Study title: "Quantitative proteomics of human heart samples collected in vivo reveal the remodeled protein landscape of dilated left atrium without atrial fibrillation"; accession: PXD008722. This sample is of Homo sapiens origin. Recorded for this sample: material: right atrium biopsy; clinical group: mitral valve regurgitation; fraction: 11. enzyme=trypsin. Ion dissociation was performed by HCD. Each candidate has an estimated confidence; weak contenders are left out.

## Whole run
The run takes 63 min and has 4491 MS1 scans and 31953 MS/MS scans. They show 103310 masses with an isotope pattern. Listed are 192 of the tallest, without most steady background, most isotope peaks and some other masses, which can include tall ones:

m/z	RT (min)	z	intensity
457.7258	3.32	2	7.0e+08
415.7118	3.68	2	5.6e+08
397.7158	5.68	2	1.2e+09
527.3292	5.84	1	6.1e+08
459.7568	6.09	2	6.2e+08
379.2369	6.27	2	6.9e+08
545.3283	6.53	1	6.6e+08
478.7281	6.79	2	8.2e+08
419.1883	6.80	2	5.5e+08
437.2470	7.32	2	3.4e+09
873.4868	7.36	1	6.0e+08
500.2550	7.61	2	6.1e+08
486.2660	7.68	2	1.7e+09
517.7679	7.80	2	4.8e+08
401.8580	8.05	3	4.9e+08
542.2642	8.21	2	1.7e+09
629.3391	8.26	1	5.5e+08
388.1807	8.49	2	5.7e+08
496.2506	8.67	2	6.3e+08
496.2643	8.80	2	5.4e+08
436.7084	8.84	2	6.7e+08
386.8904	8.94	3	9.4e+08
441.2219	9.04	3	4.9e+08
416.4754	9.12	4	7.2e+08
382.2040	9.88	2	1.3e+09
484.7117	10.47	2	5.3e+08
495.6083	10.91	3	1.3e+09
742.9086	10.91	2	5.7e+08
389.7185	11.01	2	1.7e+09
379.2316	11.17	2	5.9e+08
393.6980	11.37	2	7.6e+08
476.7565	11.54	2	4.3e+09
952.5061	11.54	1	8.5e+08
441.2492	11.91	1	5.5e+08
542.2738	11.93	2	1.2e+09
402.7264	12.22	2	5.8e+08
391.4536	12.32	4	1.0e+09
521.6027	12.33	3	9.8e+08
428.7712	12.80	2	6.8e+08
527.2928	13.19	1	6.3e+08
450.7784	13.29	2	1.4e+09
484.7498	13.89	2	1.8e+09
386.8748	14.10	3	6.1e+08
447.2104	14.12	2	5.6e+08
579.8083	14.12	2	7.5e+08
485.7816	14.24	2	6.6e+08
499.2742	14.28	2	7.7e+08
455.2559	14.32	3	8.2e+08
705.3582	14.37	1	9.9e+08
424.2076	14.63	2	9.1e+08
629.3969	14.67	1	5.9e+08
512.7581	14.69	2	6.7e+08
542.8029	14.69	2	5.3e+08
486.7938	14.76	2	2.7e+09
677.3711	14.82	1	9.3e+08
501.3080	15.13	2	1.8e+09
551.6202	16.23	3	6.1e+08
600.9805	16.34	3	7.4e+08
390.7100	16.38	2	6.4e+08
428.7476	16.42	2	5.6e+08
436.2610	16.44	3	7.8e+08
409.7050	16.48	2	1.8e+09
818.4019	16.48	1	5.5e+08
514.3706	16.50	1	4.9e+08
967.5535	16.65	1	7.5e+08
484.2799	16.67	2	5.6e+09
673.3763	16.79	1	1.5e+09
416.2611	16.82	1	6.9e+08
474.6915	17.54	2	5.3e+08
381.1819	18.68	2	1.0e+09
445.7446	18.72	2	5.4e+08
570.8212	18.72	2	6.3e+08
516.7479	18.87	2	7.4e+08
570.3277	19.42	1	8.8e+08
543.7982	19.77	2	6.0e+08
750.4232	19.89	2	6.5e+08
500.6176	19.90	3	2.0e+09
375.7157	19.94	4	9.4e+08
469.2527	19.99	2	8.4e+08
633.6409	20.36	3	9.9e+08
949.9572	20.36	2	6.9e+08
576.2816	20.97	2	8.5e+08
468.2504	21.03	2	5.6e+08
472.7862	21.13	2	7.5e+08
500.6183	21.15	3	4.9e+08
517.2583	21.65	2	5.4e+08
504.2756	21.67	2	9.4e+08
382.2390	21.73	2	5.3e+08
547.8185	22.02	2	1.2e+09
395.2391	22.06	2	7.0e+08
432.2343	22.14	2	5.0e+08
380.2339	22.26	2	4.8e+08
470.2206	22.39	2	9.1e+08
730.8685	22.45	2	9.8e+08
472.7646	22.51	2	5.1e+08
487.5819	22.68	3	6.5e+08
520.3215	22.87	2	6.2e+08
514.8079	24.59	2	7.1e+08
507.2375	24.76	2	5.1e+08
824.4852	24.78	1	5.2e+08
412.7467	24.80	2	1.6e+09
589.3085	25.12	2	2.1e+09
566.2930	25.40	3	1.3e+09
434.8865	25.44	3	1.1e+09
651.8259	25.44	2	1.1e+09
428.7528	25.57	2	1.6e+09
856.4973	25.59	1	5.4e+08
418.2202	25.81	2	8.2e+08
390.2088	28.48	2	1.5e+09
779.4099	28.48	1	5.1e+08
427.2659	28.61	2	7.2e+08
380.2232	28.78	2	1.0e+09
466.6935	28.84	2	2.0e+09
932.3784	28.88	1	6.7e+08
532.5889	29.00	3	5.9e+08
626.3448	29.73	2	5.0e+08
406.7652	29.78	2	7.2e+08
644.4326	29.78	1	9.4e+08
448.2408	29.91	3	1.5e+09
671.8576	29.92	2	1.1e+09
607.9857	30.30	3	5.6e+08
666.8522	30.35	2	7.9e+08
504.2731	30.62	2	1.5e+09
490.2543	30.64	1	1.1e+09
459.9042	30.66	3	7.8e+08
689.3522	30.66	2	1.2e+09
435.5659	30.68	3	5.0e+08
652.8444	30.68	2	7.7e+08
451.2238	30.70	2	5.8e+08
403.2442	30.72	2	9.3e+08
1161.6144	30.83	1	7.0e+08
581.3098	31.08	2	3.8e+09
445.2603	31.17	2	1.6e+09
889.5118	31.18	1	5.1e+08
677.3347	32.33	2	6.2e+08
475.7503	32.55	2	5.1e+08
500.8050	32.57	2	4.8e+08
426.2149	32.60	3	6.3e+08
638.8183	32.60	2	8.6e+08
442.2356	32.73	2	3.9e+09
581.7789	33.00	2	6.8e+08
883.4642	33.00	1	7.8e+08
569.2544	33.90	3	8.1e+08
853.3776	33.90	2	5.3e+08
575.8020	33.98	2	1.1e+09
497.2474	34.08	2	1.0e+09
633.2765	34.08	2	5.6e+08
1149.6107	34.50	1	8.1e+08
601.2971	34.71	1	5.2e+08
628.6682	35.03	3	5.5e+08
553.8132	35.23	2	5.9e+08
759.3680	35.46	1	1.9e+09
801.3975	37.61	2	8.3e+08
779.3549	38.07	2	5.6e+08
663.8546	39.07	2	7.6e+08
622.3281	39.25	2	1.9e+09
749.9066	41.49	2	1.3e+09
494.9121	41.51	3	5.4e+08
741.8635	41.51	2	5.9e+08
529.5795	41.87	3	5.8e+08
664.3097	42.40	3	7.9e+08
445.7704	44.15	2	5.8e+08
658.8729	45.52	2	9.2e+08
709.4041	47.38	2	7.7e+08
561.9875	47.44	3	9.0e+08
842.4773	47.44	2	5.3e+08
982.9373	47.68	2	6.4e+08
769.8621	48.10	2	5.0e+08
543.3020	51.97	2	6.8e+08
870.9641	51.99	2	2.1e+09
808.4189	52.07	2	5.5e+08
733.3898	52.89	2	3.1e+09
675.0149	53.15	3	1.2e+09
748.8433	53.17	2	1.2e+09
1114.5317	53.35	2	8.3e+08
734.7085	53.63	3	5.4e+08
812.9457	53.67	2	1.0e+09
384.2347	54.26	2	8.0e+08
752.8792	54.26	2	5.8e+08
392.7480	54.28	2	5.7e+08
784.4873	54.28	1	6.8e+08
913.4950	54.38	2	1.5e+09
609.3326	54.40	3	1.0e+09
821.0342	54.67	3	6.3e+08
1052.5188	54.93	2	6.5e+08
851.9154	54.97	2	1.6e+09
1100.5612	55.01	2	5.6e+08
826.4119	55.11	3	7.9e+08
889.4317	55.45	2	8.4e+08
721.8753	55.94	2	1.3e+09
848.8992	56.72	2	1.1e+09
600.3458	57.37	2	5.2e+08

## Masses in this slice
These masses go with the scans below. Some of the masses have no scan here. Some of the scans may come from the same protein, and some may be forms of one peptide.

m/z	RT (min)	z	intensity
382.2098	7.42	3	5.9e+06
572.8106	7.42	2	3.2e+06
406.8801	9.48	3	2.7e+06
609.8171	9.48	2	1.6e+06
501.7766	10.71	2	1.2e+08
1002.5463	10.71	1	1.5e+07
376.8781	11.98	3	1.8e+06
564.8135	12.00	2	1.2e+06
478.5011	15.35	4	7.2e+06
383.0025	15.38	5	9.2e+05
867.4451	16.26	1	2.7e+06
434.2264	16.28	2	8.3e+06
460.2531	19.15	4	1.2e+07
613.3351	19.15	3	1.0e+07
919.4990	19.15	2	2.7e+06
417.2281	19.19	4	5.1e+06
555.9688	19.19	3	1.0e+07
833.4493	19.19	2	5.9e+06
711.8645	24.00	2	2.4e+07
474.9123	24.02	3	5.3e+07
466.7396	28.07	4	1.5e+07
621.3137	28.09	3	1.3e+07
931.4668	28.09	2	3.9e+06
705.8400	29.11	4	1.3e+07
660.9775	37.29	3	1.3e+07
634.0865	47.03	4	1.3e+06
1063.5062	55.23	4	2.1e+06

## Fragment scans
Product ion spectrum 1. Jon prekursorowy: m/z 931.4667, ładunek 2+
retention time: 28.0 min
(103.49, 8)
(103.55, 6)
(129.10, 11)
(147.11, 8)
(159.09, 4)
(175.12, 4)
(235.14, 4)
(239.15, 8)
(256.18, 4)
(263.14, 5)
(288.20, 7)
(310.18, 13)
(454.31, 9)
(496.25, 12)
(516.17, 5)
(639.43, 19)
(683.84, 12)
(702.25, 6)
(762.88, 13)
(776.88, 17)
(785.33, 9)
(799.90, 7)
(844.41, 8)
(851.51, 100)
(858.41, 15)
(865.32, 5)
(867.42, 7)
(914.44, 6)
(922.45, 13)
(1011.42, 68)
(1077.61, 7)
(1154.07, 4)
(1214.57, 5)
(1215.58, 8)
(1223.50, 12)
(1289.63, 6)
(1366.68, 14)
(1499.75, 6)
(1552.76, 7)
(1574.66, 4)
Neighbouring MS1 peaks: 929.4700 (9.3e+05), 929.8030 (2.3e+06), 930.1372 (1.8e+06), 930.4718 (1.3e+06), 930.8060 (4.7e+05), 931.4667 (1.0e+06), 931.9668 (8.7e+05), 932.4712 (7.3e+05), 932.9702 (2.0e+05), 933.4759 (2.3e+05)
Rank 1: VRVVGKPDPEC[Carbamidomethyl]EWYK
P(correct): 0.99
Also possible: n/a
Assigned peaks: b8+ (851.51), y7+ (1011.42), b6+ (639.43), b13++ (776.88), b14++ (858.41), b12+ (1366.68), precursor-H2O++ (922.45), y2+ (310.18), y3+ (496.25), y9+ (1223.50), b12++ (683.84), y1-H2O+ (129.10), b4+ (454.31), y5+ (785.33), y1+ (147.11), b2-NH3+ (239.15), b10+ (1077.61), b13+ (1552.76), int. PEC[Carbamidomethyl]EW (702.25), int. PEC[Carbamidomethyl]EWY (865.32), int. PEC[Carbamidomethyl]E (516.17), b2+ (256.18), imm W (159.09)

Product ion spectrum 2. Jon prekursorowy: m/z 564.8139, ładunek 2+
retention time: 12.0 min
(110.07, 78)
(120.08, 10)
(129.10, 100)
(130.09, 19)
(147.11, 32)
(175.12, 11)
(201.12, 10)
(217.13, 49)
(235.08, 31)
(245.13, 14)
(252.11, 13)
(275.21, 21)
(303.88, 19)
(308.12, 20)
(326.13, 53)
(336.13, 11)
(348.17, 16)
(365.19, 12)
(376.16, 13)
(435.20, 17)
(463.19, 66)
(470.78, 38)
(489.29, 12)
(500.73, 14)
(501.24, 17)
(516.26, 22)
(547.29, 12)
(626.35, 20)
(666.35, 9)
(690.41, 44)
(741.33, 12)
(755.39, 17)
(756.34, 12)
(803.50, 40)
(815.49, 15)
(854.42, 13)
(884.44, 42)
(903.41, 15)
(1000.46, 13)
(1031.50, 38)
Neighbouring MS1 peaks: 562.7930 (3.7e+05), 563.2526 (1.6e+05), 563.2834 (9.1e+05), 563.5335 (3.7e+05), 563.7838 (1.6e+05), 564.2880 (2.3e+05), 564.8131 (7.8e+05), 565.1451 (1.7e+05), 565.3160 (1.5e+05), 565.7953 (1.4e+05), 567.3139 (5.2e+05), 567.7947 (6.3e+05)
Rank 1: GMHISSQIKK
P(correct): 0.99
Also possible: n/a
Assigned peaks: y1-H2O+ (129.10), imm H (110.07), b3+ (326.13), y6+ (690.41), y7+ (803.50), y8++ (470.78), y1+ (147.11), y2+ (275.21), b3-H2O+ (308.12), y1-NH3+ (130.09), b8+ (854.42), b7+ (741.33)

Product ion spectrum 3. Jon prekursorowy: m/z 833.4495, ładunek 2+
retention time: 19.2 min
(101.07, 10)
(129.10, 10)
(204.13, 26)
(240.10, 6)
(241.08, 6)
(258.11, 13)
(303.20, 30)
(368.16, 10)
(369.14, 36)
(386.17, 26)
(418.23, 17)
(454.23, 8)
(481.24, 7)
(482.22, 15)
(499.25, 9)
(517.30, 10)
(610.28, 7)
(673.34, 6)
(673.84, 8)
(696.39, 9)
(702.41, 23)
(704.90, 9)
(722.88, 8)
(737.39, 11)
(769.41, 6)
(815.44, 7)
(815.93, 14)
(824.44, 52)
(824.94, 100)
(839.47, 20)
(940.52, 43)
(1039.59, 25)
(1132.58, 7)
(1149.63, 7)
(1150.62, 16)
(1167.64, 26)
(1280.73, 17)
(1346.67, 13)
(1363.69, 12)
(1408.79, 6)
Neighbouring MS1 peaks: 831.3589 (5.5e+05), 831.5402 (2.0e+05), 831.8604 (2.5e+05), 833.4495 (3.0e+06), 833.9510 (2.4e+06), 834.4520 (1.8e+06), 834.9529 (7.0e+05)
Rank 1: QEQIQVTHGKVDVGK
P(correct): 0.99
Also possible: n/a
Assigned peaks: precursor-NH3++ (824.94), precursor-H2O++ (824.44), y9+ (940.52), b3-NH3+ (369.14), y3+ (303.20), b3+ (386.17), y2+ (204.13), y11+ (1167.64), y10+ (1039.59), y7+ (702.41), y8+ (839.47), y12+ (1280.73), y4+ (418.23), y11-NH3+ (1150.62), b4-NH3+ (482.22), b12-NH3+ (1346.67), b2+ (258.11), b12+ (1363.69), a1+ (101.07), b3-H2O+ (368.16), y5+ (517.30), y1-H2O+ (129.10), y13++ (704.90), b4+ (499.25), y13-NH3++ (696.39), b13-H2O++ (722.88), b12-NH3++ (673.84), y11-H2O+ (1149.63), b4-H2O+ (481.24), b5-NH3+ (610.28), b10-NH3+ (1132.58), b12-H2O++ (673.34), b2-H2O+ (240.10), b2-NH3+ (241.08), y13+ (1408.79), y14++ (769.41)

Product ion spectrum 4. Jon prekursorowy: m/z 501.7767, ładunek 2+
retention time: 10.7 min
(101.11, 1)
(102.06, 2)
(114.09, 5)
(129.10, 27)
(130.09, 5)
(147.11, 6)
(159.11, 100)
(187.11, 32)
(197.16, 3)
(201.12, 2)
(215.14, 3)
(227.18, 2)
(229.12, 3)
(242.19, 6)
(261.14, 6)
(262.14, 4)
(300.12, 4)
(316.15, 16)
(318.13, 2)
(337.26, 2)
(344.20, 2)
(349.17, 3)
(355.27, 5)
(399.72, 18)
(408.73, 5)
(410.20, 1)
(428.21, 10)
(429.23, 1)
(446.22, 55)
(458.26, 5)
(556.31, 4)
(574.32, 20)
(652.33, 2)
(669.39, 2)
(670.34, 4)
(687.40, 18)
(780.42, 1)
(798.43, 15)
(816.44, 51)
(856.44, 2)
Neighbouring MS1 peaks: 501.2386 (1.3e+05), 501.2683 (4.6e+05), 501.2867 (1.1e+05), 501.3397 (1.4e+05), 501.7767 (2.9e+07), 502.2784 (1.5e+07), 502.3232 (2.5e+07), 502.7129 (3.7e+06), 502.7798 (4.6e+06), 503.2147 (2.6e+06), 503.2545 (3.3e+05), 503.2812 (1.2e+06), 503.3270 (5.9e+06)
Rank 1: SVEIKPSDK
P(correct): 0.99
Also possible: n/a
Assigned peaks: a2+ (159.11), y4+ (446.22), y7+ (816.44), b2+ (187.11), y1-H2O+ (129.10), y5+ (574.32), y7-H2O++ (399.72), y6+ (687.40), b3+ (316.15), y7-H2O+ (798.43), y4-H2O+ (428.21), y1+ (147.11), int. IK (242.19), y8++ (458.26), y1-NH3+ (130.09), y7++ (408.73), int. PSD (300.12), y2+ (262.14), y5-H2O+ (556.31), y3+ (349.17), int. VE (229.12), b8+ (856.44), imm E (102.06), y6-H2O+ (669.39), y6++ (344.20), int. VE-CO (201.12), b4+ (429.23), imm K (101.11)

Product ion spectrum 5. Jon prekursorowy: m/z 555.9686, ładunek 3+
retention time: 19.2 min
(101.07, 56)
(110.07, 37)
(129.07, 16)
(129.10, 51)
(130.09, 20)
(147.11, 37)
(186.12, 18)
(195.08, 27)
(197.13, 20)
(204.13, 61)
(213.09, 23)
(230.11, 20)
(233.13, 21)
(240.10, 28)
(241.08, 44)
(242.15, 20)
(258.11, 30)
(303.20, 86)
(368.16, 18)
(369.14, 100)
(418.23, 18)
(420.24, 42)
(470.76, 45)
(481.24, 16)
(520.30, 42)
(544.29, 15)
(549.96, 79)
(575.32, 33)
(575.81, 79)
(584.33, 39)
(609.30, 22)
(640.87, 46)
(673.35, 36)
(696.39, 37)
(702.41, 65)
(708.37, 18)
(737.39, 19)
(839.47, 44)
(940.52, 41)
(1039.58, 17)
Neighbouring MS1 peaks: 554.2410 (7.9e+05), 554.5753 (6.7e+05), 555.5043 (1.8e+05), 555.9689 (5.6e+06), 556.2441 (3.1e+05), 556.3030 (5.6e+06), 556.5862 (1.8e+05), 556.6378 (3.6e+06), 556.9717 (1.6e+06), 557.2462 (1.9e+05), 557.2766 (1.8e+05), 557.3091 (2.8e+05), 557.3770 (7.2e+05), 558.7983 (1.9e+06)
Same neutral mass as scan 3, in a different charge state and at about the same time. Shared peaks include that scan's b2+, y2+, y3+, y4+, y7+, y8+, y9+ and y10+.
Rank 1: QEQIQVTHGKVDVGK
P(correct): 0.99
Also possible: n/a
Assigned peaks: b3-NH3+ (369.14), y3+ (303.20), y11-NH3++ (575.81), precursor-H2O+++ (549.96), y7+ (702.41), y2+ (204.13), a1+ (101.07), y1-H2O+ (129.10), y12++ (640.87), y9++ (470.76), y8+ (839.47), b2-NH3+ (241.08), y10++ (520.30), y8++ (420.24), y9+ (940.52), y11++ (584.33), y1+ (147.11), imm H (110.07), y13-NH3++ (696.39), b12-H2O++ (673.35), y11-H2O++ (575.32), b2+ (258.11), b2-H2O+ (240.10), b5-H2O+ (609.30), y1-NH3+ (130.09), int. QI (242.15), a2+ (230.11), y2-H2O+ (186.12), b6-H2O+ (708.37), y4+ (418.23), b3-H2O+ (368.16), y10+ (1039.58), b4-H2O+ (481.24)

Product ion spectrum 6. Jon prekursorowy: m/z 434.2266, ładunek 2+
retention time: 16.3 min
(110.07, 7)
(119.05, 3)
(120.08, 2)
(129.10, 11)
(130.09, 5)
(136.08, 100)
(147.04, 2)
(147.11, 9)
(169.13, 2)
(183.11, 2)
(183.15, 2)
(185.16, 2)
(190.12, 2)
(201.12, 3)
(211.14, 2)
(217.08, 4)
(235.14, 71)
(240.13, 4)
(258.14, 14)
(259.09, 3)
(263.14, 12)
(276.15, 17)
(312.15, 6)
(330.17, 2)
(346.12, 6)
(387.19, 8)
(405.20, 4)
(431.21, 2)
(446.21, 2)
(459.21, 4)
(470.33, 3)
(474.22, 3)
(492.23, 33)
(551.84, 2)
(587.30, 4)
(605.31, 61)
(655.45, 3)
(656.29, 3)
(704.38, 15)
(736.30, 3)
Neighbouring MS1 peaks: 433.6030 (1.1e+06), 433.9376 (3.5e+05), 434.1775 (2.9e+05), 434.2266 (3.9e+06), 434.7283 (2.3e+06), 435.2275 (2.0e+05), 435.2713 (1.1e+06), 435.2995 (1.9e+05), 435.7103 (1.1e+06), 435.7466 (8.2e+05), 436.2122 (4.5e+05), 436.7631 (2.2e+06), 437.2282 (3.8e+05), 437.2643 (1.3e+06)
Rank 1: YVISEEK
P(correct): 0.99
Also possible: n/a
Assigned peaks: imm Y (136.08), a2+ (235.14), y5+ (605.31), y4+ (492.23), y2+ (276.15), y6+ (704.38), y2-H2O+ (258.14), b2+ (263.14), y1-H2O+ (129.10), y1+ (147.11), y3-H2O+ (387.19), int. ISE-H2O (312.15), int. SEE (346.12), y1-NH3+ (130.09), y5-H2O+ (587.30), int. SE (217.08), y3+ (405.20), int. ISEE (459.21), y4-H2O+ (474.22), int. EE (259.09), int. IS (201.12), int. IS-H2O (183.11), int. ISE (330.17)

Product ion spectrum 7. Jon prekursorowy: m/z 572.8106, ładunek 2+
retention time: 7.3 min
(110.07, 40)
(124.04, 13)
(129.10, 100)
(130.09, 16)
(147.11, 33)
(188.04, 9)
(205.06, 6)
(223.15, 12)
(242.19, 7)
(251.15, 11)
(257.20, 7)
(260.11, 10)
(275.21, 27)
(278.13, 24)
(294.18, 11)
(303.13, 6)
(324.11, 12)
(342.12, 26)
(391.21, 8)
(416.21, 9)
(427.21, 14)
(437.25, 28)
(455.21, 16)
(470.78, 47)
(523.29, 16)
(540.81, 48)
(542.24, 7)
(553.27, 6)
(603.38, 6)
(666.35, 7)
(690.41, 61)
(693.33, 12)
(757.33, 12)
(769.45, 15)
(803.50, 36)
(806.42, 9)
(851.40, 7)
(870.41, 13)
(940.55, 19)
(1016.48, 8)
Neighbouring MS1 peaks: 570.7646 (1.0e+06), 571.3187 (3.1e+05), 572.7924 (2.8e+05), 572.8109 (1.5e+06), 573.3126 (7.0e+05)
Relative to scan 2, this peptide measures about 15.99 Da heavier. The peaks in common include that scan's y1+, y2+, y6+, y7+ and y8++. Moved by the same mass: scan 2's b3+ to 342.12, b7+ to 757.33, b8+ to 870.41.
Rank 1: GM[Oxidation]HISSQIKK
P(correct): 0.99
Also possible: n/a
Assigned peaks: y1-H2O+ (129.10), y6+ (690.41), precursor-CH4SO++ (540.81), y8++ (470.78), imm H (110.07), y7+ (803.50), y1+ (147.11), y2+ (275.21), b3+ (342.12), b3-CH4SO+ (278.13), y8+ (940.55), y1-NH3+ (130.09), b4+ (455.21), a4+ (427.21), b8+ (870.41), b7+ (757.33), b3-H2O+ (324.11), int. HI-CO (223.15), b7-CH4SO+ (693.33), int. HI (251.15), b8-CH4SO+ (806.42), int. ISSQ (416.21), b4-CH4SO+ (391.21), y2-H2O+ (257.20), b5+ (542.24), int. IK (242.19), b2+ (205.06), int. SSQ (303.13), y5+ (603.38)

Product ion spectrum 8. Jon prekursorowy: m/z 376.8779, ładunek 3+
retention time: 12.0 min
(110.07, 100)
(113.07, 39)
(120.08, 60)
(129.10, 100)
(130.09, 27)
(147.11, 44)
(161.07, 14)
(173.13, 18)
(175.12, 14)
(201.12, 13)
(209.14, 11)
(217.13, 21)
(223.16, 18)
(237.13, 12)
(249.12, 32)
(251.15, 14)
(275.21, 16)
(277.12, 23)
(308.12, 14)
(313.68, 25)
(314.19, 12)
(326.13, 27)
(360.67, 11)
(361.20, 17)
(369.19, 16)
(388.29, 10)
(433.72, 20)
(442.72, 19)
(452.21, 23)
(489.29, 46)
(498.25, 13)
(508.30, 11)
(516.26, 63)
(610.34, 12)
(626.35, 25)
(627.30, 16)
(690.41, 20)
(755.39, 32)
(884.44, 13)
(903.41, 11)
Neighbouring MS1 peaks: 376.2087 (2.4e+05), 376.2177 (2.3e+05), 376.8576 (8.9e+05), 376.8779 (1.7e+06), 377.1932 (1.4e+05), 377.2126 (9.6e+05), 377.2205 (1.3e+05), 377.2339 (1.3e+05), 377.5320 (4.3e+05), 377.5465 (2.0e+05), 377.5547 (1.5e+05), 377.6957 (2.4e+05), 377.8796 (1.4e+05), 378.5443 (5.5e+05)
The same neutral mass as scan 2, in a different charge state and at about the same time. The peaks in common include that scan's b3+, y1+, y2+ and y6+.
Rank 1: GMHISSQIKK
P(correct): 0.99
Also possible: n/a
Assigned peaks: imm H (110.07), y1-H2O+ (129.10), y1+ (147.11), b3+ (326.13), y1-NH3+ (130.09), y6+ (690.41), y2+ (275.21), b3-H2O+ (308.12), a2+ (161.07), y8+++ (314.19), y3+ (388.29)

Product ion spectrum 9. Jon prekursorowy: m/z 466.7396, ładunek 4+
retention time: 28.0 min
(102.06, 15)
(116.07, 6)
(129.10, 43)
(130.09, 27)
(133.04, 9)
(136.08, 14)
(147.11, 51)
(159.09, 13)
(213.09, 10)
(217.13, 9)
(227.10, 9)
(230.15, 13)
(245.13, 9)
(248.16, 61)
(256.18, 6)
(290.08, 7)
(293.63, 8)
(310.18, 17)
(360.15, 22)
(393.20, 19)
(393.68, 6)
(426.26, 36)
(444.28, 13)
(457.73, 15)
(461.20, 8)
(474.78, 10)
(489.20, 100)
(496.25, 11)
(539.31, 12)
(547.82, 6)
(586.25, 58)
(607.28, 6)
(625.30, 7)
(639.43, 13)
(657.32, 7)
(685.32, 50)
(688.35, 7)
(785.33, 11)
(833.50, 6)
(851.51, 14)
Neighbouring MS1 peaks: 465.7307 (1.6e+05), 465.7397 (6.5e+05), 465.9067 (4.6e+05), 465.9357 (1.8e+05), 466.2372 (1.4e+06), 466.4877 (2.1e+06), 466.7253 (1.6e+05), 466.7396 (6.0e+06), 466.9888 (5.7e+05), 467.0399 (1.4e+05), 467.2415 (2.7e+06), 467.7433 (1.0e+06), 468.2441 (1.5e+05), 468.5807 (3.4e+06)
Rank 1: VRVVGKPDPEC[Carbamidomethyl]EWYK at M+2
P(correct): 0.99
Also possible: n/a
Assigned peaks: y1+ (147.11), y1-H2O+ (129.10), b8++ (426.26), y1-NH3+ (130.09), y2+ (310.18), imm E (102.06), b8+ (851.51), imm Y (136.08), imm W (159.09), b6+ (639.43), b10++ (539.31), y3+ (496.25), y5+ (785.33), b9++ (474.78), imm C(cam) (133.04), y4+ (625.30), b8-H2O+ (833.50), y4-H2O+ (607.28), b2+ (256.18)

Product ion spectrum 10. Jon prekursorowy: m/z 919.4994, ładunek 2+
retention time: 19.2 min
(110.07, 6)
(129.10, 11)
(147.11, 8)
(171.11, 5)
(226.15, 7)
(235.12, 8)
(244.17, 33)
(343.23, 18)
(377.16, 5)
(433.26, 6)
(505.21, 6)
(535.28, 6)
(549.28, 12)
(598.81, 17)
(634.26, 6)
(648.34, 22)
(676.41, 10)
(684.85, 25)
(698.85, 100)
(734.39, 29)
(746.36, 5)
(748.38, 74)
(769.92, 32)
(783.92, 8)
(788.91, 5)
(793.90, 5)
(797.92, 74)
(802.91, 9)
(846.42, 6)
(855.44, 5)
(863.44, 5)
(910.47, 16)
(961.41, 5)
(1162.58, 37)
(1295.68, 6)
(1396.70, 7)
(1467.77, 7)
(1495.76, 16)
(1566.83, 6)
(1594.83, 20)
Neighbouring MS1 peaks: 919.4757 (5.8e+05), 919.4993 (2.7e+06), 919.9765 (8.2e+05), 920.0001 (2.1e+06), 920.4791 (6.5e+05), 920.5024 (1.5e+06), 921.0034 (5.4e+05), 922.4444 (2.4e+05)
Rank 1: VAEPPQRPASEPHVVPK
P(correct): 0.90
Also possible: n/a
Assigned peaks: b13++ (698.85), b15++ (797.92), b14++ (748.38), b11+ (1162.58), y2+ (244.17), y14++ (769.92), b15+ (1594.83), y3+ (343.23), b14+ (1495.76), y1-H2O+ (129.10), y6+ (676.41), y1+ (147.11), int. PH (235.12), y2-H2O+ (226.15), a14+ (1467.77), b13+ (1396.70), imm H (110.07), a15+ (1566.83), int. PHVV (433.26), b2+ (171.11), b15-H2O++ (788.91)

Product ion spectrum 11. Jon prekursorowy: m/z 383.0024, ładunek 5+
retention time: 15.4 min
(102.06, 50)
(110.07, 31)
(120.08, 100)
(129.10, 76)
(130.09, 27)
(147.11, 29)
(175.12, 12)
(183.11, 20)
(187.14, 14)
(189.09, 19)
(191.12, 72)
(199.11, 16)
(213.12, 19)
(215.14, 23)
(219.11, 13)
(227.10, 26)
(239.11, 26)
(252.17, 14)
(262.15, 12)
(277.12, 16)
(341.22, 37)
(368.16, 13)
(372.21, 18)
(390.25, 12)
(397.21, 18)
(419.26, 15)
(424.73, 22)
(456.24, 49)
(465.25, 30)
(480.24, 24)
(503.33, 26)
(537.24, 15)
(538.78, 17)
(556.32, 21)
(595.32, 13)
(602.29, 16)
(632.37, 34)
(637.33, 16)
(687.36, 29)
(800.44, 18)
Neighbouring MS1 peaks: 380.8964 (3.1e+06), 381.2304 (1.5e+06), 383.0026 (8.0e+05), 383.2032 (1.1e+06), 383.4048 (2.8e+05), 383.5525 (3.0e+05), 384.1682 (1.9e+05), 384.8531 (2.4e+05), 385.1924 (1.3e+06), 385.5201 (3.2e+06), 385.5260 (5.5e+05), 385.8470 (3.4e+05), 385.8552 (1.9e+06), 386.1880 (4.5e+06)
Rank 1: ITHEKVPEESEELRSK
P(correct): 0.90
Also possible: n/a
Assigned peaks: y1-H2O+ (129.10), imm E (102.06), y5+ (632.37), imm H (110.07), y1+ (147.11), y1-NH3+ (130.09), y4+ (503.33), y8-H2O++ (480.24), b2+ (215.14), y7++ (424.73), y6-H2O++ (372.21), y10++ (602.29), y4++ (252.17), a2+ (187.14), int. THE (368.16), y3+ (390.25)

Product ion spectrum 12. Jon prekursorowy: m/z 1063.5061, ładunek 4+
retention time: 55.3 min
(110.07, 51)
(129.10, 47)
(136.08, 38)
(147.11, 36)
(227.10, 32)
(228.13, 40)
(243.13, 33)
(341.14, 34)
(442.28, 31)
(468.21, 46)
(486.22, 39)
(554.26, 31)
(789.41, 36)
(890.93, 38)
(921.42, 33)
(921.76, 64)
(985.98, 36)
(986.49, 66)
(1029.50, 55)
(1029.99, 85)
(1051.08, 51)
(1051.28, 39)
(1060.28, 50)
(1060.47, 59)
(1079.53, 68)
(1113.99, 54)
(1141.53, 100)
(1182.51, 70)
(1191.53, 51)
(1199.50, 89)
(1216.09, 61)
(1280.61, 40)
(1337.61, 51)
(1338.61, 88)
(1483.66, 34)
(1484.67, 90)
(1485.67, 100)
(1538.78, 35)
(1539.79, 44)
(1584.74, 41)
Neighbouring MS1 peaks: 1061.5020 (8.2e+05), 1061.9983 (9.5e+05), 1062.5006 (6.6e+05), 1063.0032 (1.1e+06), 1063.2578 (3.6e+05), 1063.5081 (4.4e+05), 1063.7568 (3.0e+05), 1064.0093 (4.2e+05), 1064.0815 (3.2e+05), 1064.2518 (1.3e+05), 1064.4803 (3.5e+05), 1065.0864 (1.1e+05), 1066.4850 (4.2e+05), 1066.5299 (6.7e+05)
Rank 1: ELQDIEVPESYSGELEC[Carbamidomethyl]IVSPENIEGKWYHNDVELK at M+3
P(correct): 0.35
Also possible: ELQDIEVPESYSGELEC[Carbamidomethyl]IVSPEN[Deamidated]IEGKWYHNDVELK at M+2 [0.10]; ELQDIEVPESYSGELEC[Carbamidomethyl]IVSPENIEGKWYHN[Deamidated]DVELK at M+2 [0.10]
Deamidation and a 13C precursor both add about 1 Da.
Assigned peaks, taking the likeliest candidate: y17++ isotope (1029.99), y16++ isotope (986.49), y17++ (1029.50), imm H (110.07), y1-H2O+ (129.10), b4-H2O+ (468.21), b4+ (486.22), imm Y (136.08), y16++ (985.98), y1+ (147.11), b2+ (243.13)

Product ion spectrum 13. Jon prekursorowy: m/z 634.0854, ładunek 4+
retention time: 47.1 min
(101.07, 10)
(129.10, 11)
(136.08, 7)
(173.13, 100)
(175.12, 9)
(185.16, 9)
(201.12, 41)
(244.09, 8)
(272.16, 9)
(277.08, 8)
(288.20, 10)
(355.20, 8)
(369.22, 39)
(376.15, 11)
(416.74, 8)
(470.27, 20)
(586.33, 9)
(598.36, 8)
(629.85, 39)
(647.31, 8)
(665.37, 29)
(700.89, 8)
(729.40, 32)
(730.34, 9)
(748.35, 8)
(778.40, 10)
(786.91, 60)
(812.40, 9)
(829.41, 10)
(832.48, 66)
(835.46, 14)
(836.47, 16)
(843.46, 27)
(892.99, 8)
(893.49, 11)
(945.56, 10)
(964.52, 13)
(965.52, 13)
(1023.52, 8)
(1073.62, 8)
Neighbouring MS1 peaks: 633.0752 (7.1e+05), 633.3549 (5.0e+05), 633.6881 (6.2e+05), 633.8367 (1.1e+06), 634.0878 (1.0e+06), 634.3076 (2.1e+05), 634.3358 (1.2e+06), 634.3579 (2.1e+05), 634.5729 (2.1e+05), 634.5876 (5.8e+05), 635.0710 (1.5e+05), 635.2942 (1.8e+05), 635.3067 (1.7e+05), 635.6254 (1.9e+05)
Rank 1: SIATVEM[Oxidation]VIDGAAGQQLPHKTPPR at M+1
P(correct): 0.99
Also possible: n/a
Assigned peaks: a2+ (173.13), y7+ (832.48), y15++ (786.91), b2+ (201.12), y11++ (629.85), y3+ (369.22), y14++ (729.40), y12++ (665.37), y16++ (843.46), y4+ (470.27), int. VEM[Oxidation] (376.15), y17++ isotope (893.49), y8+ (945.56), imm Q (101.07), b8-H2O+ (829.41), y15-NH3++ (778.40), y1+ (175.12), b3+ (272.16), b7-H2O+ (730.34), y17++ (892.99), y9+ (1073.62), b7+ (748.35), int. DGA (244.09), b20-NH3++ (1023.52), y7++ (416.74), int. EM[Oxidation] (277.08), y13++ (700.89), b4-H2O+ (355.20), y5+ (598.36)

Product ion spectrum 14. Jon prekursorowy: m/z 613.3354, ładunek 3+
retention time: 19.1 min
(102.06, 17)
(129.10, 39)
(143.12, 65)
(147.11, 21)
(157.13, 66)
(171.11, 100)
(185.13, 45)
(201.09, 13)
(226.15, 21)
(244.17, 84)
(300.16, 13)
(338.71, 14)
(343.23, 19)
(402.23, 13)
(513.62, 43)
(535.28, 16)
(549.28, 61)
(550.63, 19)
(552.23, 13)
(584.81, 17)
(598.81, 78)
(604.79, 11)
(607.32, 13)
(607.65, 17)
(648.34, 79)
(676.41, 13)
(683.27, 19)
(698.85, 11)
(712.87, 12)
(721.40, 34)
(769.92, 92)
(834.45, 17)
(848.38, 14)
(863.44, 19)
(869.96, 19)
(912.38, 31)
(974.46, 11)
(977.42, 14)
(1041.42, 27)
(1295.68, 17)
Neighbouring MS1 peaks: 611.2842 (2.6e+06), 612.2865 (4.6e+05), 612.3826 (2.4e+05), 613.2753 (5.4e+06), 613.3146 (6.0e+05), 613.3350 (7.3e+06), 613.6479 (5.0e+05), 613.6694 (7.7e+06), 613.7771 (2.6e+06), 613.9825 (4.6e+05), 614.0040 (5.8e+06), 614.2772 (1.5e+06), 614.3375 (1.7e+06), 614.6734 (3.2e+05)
Same neutral mass as scan 10, in a different charge state and at about the same time. Recurring here: scan 10's b2+, b13++, y1+, y2+, y3+, y6+ and y14++.
Rank 1: VAEPPQRPASEPHVVPK
P(correct): 0.99
Also possible: n/a
Assigned peaks: b2+ (171.11), y14++ (769.92), y2+ (244.17), a2+ (143.12), y14+++ (513.62), y1-H2O+ (129.10), y13++ (721.40), y2-H2O+ (226.15), y1+ (147.11), y3+ (343.23), y16++ (869.96), y15++ (834.45), imm E (102.06), y6++ (338.71), int. AE (201.09), b3+ (300.16), y6+ (676.41), b13++ (698.85)

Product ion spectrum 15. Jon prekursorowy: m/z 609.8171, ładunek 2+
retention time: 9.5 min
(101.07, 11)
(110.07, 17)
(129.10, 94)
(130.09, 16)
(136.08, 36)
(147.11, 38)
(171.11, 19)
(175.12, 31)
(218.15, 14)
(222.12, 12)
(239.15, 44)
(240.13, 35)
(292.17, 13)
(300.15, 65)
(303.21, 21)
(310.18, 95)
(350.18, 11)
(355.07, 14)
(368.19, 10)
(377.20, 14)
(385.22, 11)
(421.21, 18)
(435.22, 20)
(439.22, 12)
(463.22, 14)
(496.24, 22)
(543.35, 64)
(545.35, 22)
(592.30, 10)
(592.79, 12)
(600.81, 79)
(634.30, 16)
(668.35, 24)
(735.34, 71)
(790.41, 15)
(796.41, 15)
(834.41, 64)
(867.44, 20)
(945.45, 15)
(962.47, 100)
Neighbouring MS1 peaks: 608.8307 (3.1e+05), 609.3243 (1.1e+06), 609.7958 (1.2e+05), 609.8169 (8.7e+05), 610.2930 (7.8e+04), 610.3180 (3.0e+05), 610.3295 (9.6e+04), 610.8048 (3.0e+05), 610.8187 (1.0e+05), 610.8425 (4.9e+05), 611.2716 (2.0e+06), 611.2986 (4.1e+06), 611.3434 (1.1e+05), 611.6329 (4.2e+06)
Rank 1: QKQVTQEAMR
P(correct): 0.99
Also possible: n/a
Assigned peaks: y8+ (962.47), precursor-H2O++ (600.81), y6+ (735.34), y7+ (834.41), b2-H2O+ (239.15), b2-NH3+ (240.13), y1+ (175.12), y5+ (634.30), y8-NH3+ (945.45), y3+ (377.20), a1+ (101.07), b3+ (385.22), b3-NH3+ (368.19)

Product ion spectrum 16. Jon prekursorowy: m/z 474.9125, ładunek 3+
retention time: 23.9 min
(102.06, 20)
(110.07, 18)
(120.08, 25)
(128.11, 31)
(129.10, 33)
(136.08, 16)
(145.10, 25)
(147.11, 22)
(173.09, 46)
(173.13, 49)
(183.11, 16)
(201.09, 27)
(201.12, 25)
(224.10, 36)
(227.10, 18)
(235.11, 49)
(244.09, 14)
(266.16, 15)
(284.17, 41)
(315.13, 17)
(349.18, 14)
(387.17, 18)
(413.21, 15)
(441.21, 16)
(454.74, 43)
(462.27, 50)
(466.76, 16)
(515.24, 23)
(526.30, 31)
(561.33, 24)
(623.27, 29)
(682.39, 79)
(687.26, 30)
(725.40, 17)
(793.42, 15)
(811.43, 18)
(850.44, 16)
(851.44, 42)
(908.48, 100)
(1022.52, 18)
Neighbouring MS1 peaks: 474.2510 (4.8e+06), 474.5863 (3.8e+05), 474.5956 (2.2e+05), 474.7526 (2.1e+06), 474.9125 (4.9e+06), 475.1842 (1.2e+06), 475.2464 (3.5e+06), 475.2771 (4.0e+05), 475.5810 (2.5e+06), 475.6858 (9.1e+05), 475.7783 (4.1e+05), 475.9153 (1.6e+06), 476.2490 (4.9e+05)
Rank 1: VTAENPEGVIEHK
P(correct): 0.99
Also possible: n/a
Assigned peaks: y8+ (908.48), y6+ (682.39), a2+ (173.13), int. TA (173.09), y8++ (454.74), y2+ (284.17), y1-H2O+ (129.10), y4+ (526.30), int. AE (201.09), b2+ (201.12), int. TA-CO (145.10), b5+ (515.24), y1+ (147.11), imm E (102.06), int. PE (227.10), imm H (110.07), y7+ (811.43), y9+ (1022.52), int. AEN (315.13), b2-H2O+ (183.11), y3+ (413.21), y2-H2O+ (266.16), y7-H2O+ (793.42), int. EN (244.09)

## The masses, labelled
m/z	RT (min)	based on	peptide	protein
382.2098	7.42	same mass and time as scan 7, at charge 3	GM[Oxidation]HISSQIKK	TTN
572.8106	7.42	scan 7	GM[Oxidation]HISSQIKK	TTN
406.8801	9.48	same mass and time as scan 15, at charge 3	QKQVTQEAMR	a variant or close relative of TTN
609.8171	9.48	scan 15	QKQVTQEAMR	a variant or close relative of TTN
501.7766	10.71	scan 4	SVEIKPSDK	TTN
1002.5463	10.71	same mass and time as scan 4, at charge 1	SVEIKPSDK	TTN
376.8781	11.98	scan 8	GMHISSQIKK	TTN
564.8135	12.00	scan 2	GMHISSQIKK	TTN
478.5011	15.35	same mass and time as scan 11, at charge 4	ITHEKVPEESEELRSK	TTN
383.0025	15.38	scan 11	ITHEKVPEESEELRSK	TTN
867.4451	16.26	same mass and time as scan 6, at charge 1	YVISEEK	a variant or close relative of TTN
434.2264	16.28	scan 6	YVISEEK	a variant or close relative of TTN
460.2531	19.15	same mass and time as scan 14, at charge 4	VAEPPQRPASEPHVVPK	TTN
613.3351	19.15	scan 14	VAEPPQRPASEPHVVPK	TTN
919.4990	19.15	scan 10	VAEPPQRPASEPHVVPK	TTN
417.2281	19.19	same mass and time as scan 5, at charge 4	QEQIQVTHGKVDVGK	TTN
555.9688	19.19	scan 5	QEQIQVTHGKVDVGK	TTN
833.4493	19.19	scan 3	QEQIQVTHGKVDVGK	TTN
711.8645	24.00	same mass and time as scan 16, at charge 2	VTAENPEGVIEHK	TTN
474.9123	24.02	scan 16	VTAENPEGVIEHK	TTN
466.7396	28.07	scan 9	VRVVGKPDPEC[Carbamidomethyl]EWYK at M+2	TTN
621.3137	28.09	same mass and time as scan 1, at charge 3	VRVVGKPDPEC[Carbamidomethyl]EWYK	TTN
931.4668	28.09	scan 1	VRVVGKPDPEC[Carbamidomethyl]EWYK	TTN
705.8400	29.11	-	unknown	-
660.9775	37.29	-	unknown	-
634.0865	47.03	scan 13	SIATVEM[Oxidation]VIDGAAGQQLPHKTPPR at M+1	TTN
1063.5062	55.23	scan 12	ELQDIEVPESYSGELEC[Carbamidomethyl]IVSPENIEGKWYHNDVELK at M+3 (only a guess)	TTN, if the peptide is right

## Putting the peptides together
- Scans 1, 2, 3, 4, 5, 6, 7, 8, 9, 10, 11, 13, 14, 15 and 16: 10 peptides of Titin (TTN, Q8WZ42) or of its close relatives. Scan 12 may belong here too.